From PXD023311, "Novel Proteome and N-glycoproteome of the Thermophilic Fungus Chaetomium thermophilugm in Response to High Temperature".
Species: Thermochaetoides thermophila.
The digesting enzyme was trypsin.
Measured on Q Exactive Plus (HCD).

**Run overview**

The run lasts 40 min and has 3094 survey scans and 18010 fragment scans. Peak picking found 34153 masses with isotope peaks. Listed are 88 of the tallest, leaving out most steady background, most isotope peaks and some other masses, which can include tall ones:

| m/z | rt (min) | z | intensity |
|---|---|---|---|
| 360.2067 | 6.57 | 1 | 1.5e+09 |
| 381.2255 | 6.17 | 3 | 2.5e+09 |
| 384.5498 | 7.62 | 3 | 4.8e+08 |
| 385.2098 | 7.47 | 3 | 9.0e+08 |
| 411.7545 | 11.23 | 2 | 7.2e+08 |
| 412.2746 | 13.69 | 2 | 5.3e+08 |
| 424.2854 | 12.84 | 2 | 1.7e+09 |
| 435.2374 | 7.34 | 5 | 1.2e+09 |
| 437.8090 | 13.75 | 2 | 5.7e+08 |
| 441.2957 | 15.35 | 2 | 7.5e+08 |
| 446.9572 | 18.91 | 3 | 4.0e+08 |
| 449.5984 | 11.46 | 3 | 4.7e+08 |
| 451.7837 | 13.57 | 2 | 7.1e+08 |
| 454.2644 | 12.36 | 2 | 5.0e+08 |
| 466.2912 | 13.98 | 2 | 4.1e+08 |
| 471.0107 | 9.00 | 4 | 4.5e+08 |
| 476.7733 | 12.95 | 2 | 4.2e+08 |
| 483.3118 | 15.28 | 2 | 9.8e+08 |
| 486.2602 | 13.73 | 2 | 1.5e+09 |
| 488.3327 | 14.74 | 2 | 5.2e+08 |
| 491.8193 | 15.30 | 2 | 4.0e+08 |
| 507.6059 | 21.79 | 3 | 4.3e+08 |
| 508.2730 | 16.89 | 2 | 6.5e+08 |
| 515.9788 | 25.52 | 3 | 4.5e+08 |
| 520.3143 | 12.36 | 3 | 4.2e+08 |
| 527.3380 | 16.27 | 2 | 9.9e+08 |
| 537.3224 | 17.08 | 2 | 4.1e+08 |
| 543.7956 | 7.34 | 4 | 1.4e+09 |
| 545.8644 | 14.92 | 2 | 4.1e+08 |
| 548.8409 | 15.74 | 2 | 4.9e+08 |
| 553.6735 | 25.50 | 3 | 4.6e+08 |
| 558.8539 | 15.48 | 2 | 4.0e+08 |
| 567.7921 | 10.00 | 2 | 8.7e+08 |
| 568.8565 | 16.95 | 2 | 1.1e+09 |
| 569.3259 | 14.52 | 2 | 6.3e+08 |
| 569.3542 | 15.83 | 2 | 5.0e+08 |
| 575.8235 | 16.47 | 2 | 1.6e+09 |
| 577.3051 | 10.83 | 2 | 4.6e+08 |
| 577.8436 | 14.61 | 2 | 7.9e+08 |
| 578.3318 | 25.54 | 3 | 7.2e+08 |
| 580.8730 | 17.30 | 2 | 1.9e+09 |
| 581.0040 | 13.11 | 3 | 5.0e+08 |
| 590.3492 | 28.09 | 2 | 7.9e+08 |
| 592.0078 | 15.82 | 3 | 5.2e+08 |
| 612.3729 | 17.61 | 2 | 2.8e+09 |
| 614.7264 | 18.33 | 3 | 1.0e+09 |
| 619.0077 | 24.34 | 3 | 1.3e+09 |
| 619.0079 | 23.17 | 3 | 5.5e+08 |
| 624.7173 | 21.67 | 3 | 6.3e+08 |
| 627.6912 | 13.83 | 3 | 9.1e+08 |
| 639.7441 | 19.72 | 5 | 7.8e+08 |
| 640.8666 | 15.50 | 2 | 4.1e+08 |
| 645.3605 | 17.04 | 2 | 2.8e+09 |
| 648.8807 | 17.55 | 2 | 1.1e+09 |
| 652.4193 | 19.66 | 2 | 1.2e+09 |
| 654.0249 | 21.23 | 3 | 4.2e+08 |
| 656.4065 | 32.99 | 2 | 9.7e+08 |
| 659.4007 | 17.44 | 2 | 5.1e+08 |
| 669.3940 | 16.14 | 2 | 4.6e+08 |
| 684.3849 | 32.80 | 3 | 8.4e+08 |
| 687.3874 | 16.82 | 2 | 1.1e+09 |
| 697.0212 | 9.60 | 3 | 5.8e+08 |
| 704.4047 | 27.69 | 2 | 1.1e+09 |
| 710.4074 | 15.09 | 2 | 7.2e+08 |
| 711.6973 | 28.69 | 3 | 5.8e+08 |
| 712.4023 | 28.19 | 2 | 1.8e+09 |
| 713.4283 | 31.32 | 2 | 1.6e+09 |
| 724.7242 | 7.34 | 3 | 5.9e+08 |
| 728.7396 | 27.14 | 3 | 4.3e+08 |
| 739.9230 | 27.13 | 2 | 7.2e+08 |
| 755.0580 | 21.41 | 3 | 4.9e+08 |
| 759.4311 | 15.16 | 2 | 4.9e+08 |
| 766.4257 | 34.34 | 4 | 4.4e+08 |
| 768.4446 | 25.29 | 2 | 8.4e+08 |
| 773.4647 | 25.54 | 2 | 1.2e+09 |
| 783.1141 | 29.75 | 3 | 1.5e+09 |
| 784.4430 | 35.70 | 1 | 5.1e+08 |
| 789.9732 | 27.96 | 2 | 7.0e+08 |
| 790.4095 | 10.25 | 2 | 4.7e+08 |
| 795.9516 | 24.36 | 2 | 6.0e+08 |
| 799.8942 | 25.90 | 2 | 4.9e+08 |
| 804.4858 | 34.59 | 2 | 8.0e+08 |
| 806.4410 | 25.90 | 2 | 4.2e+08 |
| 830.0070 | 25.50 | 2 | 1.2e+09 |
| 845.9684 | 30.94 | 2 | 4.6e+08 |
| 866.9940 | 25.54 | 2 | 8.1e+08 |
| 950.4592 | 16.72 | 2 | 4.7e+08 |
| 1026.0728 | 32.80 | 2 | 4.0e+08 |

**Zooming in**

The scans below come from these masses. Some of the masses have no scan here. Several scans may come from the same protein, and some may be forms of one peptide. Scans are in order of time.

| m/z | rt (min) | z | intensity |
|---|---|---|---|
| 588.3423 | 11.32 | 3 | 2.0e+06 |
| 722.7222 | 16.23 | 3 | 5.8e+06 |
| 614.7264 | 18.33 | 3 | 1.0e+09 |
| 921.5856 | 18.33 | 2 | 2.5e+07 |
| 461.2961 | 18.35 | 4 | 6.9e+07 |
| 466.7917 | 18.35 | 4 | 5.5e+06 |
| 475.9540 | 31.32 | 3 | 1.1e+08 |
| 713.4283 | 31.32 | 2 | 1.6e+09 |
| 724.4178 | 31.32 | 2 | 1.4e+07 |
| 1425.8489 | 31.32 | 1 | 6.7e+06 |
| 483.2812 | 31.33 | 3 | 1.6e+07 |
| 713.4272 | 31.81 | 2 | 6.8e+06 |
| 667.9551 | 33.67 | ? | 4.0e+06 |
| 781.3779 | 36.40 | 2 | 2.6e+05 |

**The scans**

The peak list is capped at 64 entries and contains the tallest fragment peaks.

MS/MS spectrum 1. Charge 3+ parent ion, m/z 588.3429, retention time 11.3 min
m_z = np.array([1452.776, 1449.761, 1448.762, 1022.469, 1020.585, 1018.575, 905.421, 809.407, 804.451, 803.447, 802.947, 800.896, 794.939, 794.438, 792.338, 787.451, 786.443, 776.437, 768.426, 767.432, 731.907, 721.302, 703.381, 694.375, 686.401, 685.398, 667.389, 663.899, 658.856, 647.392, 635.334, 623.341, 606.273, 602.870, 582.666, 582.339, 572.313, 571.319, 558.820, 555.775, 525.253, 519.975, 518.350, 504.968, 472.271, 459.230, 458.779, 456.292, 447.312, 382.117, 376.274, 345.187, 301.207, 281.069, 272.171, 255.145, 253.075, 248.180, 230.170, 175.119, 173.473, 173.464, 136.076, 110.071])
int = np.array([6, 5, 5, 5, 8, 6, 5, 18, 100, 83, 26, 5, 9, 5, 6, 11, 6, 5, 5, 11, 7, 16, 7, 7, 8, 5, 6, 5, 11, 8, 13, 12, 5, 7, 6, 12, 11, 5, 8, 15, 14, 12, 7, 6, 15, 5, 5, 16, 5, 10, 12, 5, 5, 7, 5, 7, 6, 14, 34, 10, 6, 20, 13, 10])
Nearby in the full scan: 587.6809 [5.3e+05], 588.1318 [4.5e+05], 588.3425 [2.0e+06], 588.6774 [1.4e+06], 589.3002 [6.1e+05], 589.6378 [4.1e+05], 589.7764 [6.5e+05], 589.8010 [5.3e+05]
Peak assignments:
  376.274 y1 +K[TMT6plex]
  447.312 y2 +A
  518.350 y3 +A
  647.392 y4 +E
  776.437 y5 +E
  602.870 y7^2 +K[TMT6plex]A
  667.389 y8^2 +E
  731.907 y9^2 +E
  301.207 b1 +[TMT6plex]-A
  458.779 b4^2 +EEK[TMT6plex]
  558.820 b6^2 +AE
  623.341 b7^2 +E
  658.856 b8^2 +A
  694.375 b9^2 +A
  582.339 parent-18^3
  582.666 parent-17^3
  230.170 whole tag
Possible sequences:
1) [TMT6plex]-AEEK[TMT6plex]AEEAAK[TMT6plex] | 0.99
From: Meiotic expression up-regulated protein 6 PH domain-containing protein (CTHT_0073550, G0SHV9, Chaetomium thermophilum)

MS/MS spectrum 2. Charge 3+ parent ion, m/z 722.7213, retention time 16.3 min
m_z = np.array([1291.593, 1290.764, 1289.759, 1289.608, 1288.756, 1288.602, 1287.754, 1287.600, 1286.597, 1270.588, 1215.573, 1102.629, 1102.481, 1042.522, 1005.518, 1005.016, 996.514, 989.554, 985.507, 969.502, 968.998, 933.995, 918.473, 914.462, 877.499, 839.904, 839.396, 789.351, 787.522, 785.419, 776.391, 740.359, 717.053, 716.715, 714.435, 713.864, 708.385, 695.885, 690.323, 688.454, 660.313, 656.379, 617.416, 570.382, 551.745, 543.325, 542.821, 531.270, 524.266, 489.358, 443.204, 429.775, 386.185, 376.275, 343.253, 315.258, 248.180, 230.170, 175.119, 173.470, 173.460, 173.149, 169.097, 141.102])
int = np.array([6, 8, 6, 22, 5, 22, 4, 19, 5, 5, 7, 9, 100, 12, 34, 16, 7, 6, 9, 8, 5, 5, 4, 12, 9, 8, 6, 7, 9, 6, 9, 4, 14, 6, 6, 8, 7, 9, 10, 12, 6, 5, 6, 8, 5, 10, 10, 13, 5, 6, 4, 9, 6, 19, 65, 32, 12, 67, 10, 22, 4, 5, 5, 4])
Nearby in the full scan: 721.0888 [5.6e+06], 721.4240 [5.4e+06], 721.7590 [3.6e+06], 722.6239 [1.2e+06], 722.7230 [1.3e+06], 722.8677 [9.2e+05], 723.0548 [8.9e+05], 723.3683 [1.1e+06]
Peak assignments:
  376.275 y1 +K[TMT6plex]
  489.358 y2 +L
  617.416 y3 +Q
  688.454 y4 +A
  787.522 y5 +V
  695.885 y9^2
  918.473 y14^2
  776.391 b6
  524.266 b8^2 +RD
  690.323 b10^2 +NW[Dioxidation]
  839.396 b13^2 +VAQ
  716.715 parent-18^3
  717.053 parent-17^3
  230.170 whole tag
  839.904 b13^2+i
Possible sequences:
1) [TMT6plex]-TASTADRDNW[Dioxidation]VAQLK[TMT6plex] | 0.75
From: Meiotic expression up-regulated protein 6 PH domain-containing protein (CTHT_0073550, G0SHV9, Chaetomium thermophilum), if the peptide is right

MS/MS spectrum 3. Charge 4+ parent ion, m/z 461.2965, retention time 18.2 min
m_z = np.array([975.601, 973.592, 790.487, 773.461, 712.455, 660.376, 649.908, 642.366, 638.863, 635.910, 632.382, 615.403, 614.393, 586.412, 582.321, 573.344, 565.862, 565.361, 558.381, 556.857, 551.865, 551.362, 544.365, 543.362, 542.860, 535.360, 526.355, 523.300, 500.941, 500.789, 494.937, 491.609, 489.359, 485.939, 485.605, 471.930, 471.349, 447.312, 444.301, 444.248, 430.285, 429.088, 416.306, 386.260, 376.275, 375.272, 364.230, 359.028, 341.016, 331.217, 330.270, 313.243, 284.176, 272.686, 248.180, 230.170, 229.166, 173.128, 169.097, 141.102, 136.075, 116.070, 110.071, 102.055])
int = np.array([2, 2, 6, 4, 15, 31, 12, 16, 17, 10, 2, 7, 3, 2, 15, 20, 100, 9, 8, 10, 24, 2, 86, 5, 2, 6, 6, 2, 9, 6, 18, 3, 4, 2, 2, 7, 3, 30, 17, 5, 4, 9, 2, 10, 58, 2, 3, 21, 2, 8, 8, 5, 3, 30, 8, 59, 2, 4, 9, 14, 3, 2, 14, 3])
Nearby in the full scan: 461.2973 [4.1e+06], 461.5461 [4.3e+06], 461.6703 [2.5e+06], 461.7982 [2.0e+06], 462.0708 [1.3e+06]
Peak assignments:
  376.275 y1 +K[TMT6plex]
  447.312 y2 +A
  544.365 y3 +P
  272.686 y3^2
  615.403 y4 +A
  712.455 y5 +P
  535.360 y6^2 +K[TMT6plex]
  331.217 b1 +[TMT6plex]-T
  444.301 b2 +L
  573.344 b3 +E
  660.376 b4 +S
  773.461 b5 +L
  565.862 b6^2 +K[TMT6plex]
  614.393 b7^2 +P
  649.908 b8^2 +A
  430.285 y2-17
  526.355 y3-18
  642.366 b4-18
  556.857 b6-18^2
  416.306 a2
  632.382 a4
  141.102 internal PA-28
  169.097 internal PA
  471.349 internal LK[TMT6plex]
  558.381 internal SLK[TMT6plex]
  102.055 Imm-E
  230.170 whole tag
Possible sequences:
1) [TMT6plex]-TLESLK[TMT6plex]PAPAK[TMT6plex] | 0.99
From: Meiotic expression up-regulated protein 6 PH domain-containing protein (CTHT_0073550, G0SHV9, Chaetomium thermophilum)

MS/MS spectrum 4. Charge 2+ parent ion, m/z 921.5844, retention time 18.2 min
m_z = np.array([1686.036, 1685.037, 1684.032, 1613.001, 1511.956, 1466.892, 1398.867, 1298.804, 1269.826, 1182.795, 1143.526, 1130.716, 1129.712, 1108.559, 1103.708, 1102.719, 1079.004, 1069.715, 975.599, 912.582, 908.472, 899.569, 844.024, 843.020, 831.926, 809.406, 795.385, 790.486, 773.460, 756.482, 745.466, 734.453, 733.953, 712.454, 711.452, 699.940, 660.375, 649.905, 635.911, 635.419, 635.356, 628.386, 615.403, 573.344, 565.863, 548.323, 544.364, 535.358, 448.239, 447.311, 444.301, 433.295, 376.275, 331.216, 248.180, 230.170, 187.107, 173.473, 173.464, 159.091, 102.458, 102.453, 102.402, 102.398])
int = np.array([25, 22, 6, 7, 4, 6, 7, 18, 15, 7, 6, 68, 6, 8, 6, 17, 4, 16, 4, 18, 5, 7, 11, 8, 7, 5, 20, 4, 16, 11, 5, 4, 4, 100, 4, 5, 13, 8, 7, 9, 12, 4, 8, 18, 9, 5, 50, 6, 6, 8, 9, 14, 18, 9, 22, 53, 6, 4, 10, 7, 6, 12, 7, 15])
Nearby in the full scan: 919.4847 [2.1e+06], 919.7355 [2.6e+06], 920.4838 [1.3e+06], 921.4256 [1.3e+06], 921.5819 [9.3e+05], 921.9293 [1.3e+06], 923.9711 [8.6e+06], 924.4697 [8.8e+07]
Same neutral mass as scan 3, at another charge and at about the same time. The peaks in common include scan 3's b6^2, b8^2, y1, y2, y3, y4, y5 and y6^2.
Peak assignments:
  376.275 y1 +K[TMT6plex]
  447.311 y2 +A
  544.364 y3 +P
  615.403 y4 +A
  712.454 y5 +P
  1069.715 y6 +K[TMT6plex]
  535.358 y6^2
  1182.795 y7 +L
  1269.826 y8 +S
  635.419 y8^2
  1398.867 y9 +E
  699.940 y9^2
  1511.956 y10 +L
  756.482 y10^2
  331.216 b1 +[TMT6plex]-T
  444.301 b2 +L
  573.344 b3 +E
  660.375 b4 +S
  773.460 b5 +L
  1130.716 b6 +K[TMT6plex]
  565.863 b6^2
  1298.804 b8 +PA
  649.905 b8^2
  1466.892 b10 +PA
  733.953 b10^2
  745.466 a5
  1102.719 a6
  912.582 parent-18^2
  230.170 whole tag
  734.453 b10^2+i
Possible sequences:
1) [TMT6plex]-TLESLK[TMT6plex]PAPAK[TMT6plex] | 0.99
From: Meiotic expression up-regulated protein 6 PH domain-containing protein (CTHT_0073550, G0SHV9, Chaetomium thermophilum)

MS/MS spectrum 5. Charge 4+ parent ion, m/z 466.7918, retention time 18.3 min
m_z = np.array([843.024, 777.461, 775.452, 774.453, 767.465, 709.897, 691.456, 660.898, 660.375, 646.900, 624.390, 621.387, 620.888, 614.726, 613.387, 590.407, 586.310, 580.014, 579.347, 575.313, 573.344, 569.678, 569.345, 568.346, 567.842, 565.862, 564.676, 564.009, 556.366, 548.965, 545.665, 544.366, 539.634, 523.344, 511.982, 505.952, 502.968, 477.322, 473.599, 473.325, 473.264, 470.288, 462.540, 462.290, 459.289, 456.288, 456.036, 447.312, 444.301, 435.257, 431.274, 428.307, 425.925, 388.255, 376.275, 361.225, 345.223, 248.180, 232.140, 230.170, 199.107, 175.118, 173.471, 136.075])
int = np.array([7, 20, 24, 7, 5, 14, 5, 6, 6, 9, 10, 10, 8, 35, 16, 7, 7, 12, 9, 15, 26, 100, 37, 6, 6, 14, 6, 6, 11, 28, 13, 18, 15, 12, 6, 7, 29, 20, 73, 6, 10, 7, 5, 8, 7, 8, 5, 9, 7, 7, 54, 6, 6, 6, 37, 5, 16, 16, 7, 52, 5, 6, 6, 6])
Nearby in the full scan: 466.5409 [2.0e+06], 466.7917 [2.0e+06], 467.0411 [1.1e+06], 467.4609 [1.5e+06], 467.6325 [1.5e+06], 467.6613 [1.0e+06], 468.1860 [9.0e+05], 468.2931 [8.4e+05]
Peak assignments: none made
Possible sequences: not identified

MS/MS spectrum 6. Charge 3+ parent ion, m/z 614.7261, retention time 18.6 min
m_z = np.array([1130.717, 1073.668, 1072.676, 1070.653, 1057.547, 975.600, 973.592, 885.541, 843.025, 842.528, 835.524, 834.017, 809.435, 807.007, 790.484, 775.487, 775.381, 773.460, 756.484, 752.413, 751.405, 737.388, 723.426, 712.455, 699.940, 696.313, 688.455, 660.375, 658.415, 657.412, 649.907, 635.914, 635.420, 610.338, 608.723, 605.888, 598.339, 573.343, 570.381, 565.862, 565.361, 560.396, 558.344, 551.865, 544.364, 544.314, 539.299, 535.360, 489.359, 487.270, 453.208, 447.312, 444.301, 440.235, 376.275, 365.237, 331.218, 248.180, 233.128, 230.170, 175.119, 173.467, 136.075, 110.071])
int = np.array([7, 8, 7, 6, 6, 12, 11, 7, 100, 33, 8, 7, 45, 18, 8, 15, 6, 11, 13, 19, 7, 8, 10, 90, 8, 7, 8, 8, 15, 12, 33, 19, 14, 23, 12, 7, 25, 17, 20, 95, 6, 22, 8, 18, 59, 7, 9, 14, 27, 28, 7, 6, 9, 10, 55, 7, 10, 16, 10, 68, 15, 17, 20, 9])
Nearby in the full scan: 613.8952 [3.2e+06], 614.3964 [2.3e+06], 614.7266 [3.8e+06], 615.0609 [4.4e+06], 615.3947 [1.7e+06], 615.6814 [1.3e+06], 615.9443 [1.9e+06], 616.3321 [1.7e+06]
The same neutral mass as scan 3, in a different charge state and at about the same time. Recurring here: that scan's b5, b6^2, b8^2, y1, y2, y3, y5 and y6^2.
Peak assignments:
  376.275 y1 +K[TMT6plex]
  447.312 y2 +A
  544.364 y3 +P
  712.455 y5 +PA
  535.360 y6^2 +K[TMT6plex]
  635.420 y8^2 +SL
  699.940 y9^2 +E
  756.484 y10^2 +L
  331.218 b1 +[TMT6plex]-T
  444.301 b2 +L
  573.343 b3 +E
  660.375 b4 +S
  773.460 b5 +L
  1130.717 b6 +K[TMT6plex]
  565.862 b6^2
  649.907 b8^2 +PA
  608.723 parent-18^3
  230.170 whole tag
Possible sequences:
1) [TMT6plex]-TLESLK[TMT6plex]PAPAK[TMT6plex] | 0.99
From: Meiotic expression up-regulated protein 6 PH domain-containing protein (CTHT_0073550, G0SHV9, Chaetomium thermophilum)

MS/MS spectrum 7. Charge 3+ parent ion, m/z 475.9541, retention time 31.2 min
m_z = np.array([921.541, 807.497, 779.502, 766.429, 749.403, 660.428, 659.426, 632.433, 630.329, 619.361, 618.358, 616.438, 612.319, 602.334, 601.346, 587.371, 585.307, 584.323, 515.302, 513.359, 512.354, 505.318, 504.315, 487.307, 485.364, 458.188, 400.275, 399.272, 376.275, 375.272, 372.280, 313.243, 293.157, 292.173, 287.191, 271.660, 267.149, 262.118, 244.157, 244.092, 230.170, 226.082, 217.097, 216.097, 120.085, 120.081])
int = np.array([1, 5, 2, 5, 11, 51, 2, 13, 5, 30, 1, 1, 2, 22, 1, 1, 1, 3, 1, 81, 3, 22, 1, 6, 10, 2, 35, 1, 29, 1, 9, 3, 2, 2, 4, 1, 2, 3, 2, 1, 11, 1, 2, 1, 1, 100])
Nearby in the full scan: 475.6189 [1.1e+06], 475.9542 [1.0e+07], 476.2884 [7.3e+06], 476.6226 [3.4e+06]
Peak assignments:
  376.275 y1 +K[TMT6plex]
  505.318 y2 +E
  619.361 y3 +N
  766.429 y4 +F
  287.191 b1 +[TMT6plex]-G
  400.275 b2 +L
  513.359 b3 +L
  660.428 b4 +F
  807.497 b5 +F
  921.541 b6 +N
  487.307 y2-18
  244.157 y2-18^2
  601.346 y3-18
  602.334 y3-17
  749.403 y4-17
  372.280 a2
  485.364 a3
  632.433 a4
  779.502 a5
  216.097 internal NE-28
  226.082 internal NE-18
  244.092 internal NE
  262.118 internal FN
  120.081 Imm-F
  230.170 whole tag
Possible sequences:
1) [TMT6plex]-GLLFFNEK[TMT6plex] | 0.99
From: Meiotic expression up-regulated protein 6 PH domain-containing protein (CTHT_0073550, G0SHV9, Chaetomium thermophilum)

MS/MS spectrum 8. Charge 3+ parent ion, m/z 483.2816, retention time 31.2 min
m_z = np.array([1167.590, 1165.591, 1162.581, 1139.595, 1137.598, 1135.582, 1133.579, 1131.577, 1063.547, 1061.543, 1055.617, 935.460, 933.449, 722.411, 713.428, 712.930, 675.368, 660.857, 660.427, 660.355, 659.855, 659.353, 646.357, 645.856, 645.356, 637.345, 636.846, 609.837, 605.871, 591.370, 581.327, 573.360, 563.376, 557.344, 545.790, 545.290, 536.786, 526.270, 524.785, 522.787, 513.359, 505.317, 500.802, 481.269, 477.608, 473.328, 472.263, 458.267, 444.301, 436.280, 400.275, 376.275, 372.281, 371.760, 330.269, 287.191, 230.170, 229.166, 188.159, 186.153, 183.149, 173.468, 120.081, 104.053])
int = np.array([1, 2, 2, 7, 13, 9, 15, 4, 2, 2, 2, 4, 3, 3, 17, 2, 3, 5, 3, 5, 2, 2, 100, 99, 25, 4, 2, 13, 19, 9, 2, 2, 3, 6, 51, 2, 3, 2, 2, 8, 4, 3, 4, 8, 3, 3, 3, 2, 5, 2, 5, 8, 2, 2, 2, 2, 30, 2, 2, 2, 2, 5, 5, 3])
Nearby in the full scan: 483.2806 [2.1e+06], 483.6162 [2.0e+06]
Peak assignments:
  376.275 y1 +K[TMT6plex]
  524.785 y6^2
  581.327 y7^2 +L
  287.191 b1 +[TMT6plex]-G
  400.275 b2 +L
  513.359 b3 +L
  660.427 b4 +F
  372.281 a2
  477.608 parent-17^3
  120.081 Imm-F
  230.170 whole tag
Possible sequences:
1) [TMT6plex]-GLLFFNEK[TMT6plex], carrying a sodium ion in place of a proton (+21.982 Da) at an undetermined site | 0.40
From: Meiotic expression up-regulated protein 6 PH domain-containing protein (CTHT_0073550, G0SHV9, Chaetomium thermophilum), if the peptide is right

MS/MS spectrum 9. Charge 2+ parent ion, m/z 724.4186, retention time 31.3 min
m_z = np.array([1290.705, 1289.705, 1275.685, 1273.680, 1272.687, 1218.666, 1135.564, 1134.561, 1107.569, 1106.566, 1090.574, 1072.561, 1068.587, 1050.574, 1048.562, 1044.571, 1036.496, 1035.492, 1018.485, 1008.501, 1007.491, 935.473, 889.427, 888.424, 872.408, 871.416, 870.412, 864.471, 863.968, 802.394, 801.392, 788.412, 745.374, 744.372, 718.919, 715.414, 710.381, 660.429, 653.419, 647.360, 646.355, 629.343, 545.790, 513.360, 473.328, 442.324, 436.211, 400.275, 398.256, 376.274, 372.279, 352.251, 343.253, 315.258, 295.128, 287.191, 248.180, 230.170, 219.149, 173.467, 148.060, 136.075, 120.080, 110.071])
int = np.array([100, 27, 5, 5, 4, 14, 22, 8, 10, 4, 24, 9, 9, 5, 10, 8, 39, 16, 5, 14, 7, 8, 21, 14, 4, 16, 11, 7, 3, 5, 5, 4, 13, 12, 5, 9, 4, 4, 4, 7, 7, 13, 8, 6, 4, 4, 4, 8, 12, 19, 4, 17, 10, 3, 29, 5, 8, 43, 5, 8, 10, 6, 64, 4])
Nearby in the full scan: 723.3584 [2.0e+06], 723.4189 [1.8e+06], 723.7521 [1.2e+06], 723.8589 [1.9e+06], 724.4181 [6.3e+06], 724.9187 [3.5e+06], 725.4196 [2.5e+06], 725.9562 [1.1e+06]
Against scan 7, the neutral mass is about 21.98 Da heavier. Shared peaks include scan 7's b1, b2, b3, b4 and y1. Shifted by that mass: scan 7's y4 to 788.412.
Peak assignments:
  376.274 y1 +K[TMT6plex]
  788.412 y4 +FNE[Cation:Na]
  935.473 y5 +F
  1048.562 y6 +L
  287.191 b1 +[TMT6plex]-G
  400.275 b2 +L
  513.360 b3 +L
  660.429 b4 +F
  1072.561 b7 +FNE[Cation:Na]
  372.279 a2
  1044.571 a7
  715.414 parent-18^2
  120.080 Imm-F
  230.170 whole tag
Possible sequences:
1) [TMT6plex]-GLLFFNEK[TMT6plex] with a sodium ion in place of a proton (+21.982 Da); the site is not settled | 0.60
From: Meiotic expression up-regulated protein 6 PH domain-containing protein (CTHT_0073550, G0SHV9, Chaetomium thermophilum), if the peptide is right

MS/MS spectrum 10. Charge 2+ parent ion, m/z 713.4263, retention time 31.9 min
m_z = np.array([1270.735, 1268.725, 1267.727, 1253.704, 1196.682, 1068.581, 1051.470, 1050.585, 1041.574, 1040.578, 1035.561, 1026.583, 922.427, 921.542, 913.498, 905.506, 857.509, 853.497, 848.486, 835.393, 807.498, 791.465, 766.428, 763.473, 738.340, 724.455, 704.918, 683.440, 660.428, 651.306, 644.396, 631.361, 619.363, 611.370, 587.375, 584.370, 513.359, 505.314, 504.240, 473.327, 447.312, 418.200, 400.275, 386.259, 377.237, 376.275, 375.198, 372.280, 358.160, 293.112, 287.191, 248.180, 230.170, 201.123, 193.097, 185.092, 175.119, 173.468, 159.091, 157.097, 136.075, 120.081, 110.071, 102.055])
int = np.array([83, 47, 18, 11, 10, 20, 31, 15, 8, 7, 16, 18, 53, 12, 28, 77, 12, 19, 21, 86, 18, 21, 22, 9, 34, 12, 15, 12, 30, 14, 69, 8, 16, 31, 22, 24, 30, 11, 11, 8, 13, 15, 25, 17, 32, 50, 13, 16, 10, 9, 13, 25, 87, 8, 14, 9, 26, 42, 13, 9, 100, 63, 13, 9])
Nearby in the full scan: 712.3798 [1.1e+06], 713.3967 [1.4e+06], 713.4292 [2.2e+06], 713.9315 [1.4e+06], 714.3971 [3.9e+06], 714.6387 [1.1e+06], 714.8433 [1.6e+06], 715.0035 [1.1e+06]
The same neutral mass as scan 7, at another charge. Shared peaks include scan 7's b3, b4, b5, b6, y1, y2, y3 and y4.
Peak assignments:
  376.275 y1 +K[TMT6plex]
  505.314 y2 +E
  619.363 y3 +N
  766.428 y4 +F
  913.498 y5 +F
  1026.583 y6 +L
  287.191 b1 +[TMT6plex]-G
  400.275 b2 +L
  513.359 b3 +L
  660.428 b4 +F
  807.498 b5 +F
  921.542 b6 +N
  1050.585 b7 +E
  372.280 a2
  704.918 parent-17^2
  102.055 Imm-E
  120.081 Imm-F
  230.170 whole tag
Possible sequences:
1) [TMT6plex]-GLLFFNEK[TMT6plex] | 0.99
From: Meiotic expression up-regulated protein 6 PH domain-containing protein (CTHT_0073550, G0SHV9, Chaetomium thermophilum)

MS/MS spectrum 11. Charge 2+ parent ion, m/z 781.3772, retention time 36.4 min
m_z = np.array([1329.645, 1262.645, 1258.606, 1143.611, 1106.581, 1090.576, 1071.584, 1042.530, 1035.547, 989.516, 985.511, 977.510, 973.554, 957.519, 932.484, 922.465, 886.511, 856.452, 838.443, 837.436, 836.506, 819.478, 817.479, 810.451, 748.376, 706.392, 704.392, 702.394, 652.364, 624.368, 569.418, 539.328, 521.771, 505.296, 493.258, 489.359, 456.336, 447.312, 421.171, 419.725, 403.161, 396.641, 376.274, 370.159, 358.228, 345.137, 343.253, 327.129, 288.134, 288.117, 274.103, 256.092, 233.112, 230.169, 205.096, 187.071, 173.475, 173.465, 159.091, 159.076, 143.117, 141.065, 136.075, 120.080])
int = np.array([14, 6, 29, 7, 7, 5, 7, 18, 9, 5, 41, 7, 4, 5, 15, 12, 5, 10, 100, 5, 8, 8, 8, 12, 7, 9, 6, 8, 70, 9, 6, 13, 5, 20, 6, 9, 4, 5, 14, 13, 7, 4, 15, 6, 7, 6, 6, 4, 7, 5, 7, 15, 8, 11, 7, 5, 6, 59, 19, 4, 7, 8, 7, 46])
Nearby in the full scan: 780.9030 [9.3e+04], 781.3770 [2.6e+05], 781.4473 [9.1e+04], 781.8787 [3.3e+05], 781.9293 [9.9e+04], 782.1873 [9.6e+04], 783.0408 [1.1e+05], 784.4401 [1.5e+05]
Peak assignments:
  233.112 y2 +VD
  358.228 b1 +[TMT6plex]-Q
  505.296 b2 +F
  652.364 b3 +F
  838.443 b4 +W
  985.511 b5 +F
  1042.530 b6 +G
  1258.606 b8 +TD
  1329.645 b9 +A
  624.368 a3
  810.451 a4
  957.519 a5
  141.065 internal GT-18
  159.076 internal GT
  187.071 internal DA
  205.096 internal FG
  256.092 internal GTD-18
  274.103 internal GTD
  288.117 internal TDA
  345.137 internal GTDA
  421.171 internal FGTD
  120.080 Imm-F
  159.091 Imm-W
  230.169 whole tag
Possible sequences:
1) [TMT6plex]-QFFWFGTDAVD | 0.99
From: Meiotic expression up-regulated protein 6 PH domain-containing protein (CTHT_0073550, G0SHV9, Chaetomium thermophilum)

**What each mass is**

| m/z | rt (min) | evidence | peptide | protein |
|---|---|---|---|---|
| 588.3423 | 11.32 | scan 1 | [TMT6plex]-AEEK[TMT6plex]AEEAAK[TMT6plex] | Meiotic expression up-regulated protein 6 PH domain-containing protein (G0SHV9) |
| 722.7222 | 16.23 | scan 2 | [TMT6plex]-TASTADRDNW[Dioxidation]VAQLK[TMT6plex] (uncertain) | Meiotic expression up-regulated protein 6 PH domain-containing protein (G0SHV9), if the peptide is right |
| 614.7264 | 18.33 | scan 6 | [TMT6plex]-TLESLK[TMT6plex]PAPAK[TMT6plex] | Meiotic expression up-regulated protein 6 PH domain-containing protein (G0SHV9) |
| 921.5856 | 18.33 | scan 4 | [TMT6plex]-TLESLK[TMT6plex]PAPAK[TMT6plex] | Meiotic expression up-regulated protein 6 PH domain-containing protein (G0SHV9) |
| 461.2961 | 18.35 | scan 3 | [TMT6plex]-TLESLK[TMT6plex]PAPAK[TMT6plex] | Meiotic expression up-regulated protein 6 PH domain-containing protein (G0SHV9) |
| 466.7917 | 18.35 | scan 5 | no label | - |
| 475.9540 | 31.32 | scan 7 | [TMT6plex]-GLLFFNEK[TMT6plex] | Meiotic expression up-regulated protein 6 PH domain-containing protein (G0SHV9) |
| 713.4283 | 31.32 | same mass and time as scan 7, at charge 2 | [TMT6plex]-GLLFFNEK[TMT6plex] | Meiotic expression up-regulated protein 6 PH domain-containing protein (G0SHV9) |
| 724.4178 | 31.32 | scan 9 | [TMT6plex]-GLLFFNEK[TMT6plex] and a sodium ion in place of a proton (+21.982 Da), position not fixed by the fragments (uncertain) | Meiotic expression up-regulated protein 6 PH domain-containing protein (G0SHV9), if the peptide is right |
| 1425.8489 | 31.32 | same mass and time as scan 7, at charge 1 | [TMT6plex]-GLLFFNEK[TMT6plex] | Meiotic expression up-regulated protein 6 PH domain-containing protein (G0SHV9) |
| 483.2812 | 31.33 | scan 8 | [TMT6plex]-GLLFFNEK[TMT6plex], carrying a sodium ion in place of a proton (+21.982 Da) at an undetermined site (only a guess) | Meiotic expression up-regulated protein 6 PH domain-containing protein (G0SHV9), if the peptide is right |
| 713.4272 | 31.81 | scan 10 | [TMT6plex]-GLLFFNEK[TMT6plex] | Meiotic expression up-regulated protein 6 PH domain-containing protein (G0SHV9) |
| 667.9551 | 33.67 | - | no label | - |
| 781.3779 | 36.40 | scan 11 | [TMT6plex]-QFFWFGTDAVD | Meiotic expression up-regulated protein 6 PH domain-containing protein (G0SHV9) |

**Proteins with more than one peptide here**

- Scans 1, 3, 4, 6, 7, 10 and 11: 4 peptides of Meiotic expression up-regulated protein 6 PH domain-containing protein (CTHT_0073550, G0SHV9, Chaetomium thermophilum). These scans cover residues 96-106, 135-142, 217-227 and 513-522 of its 578 residues. Scans 2, 8 and 9 may belong here too.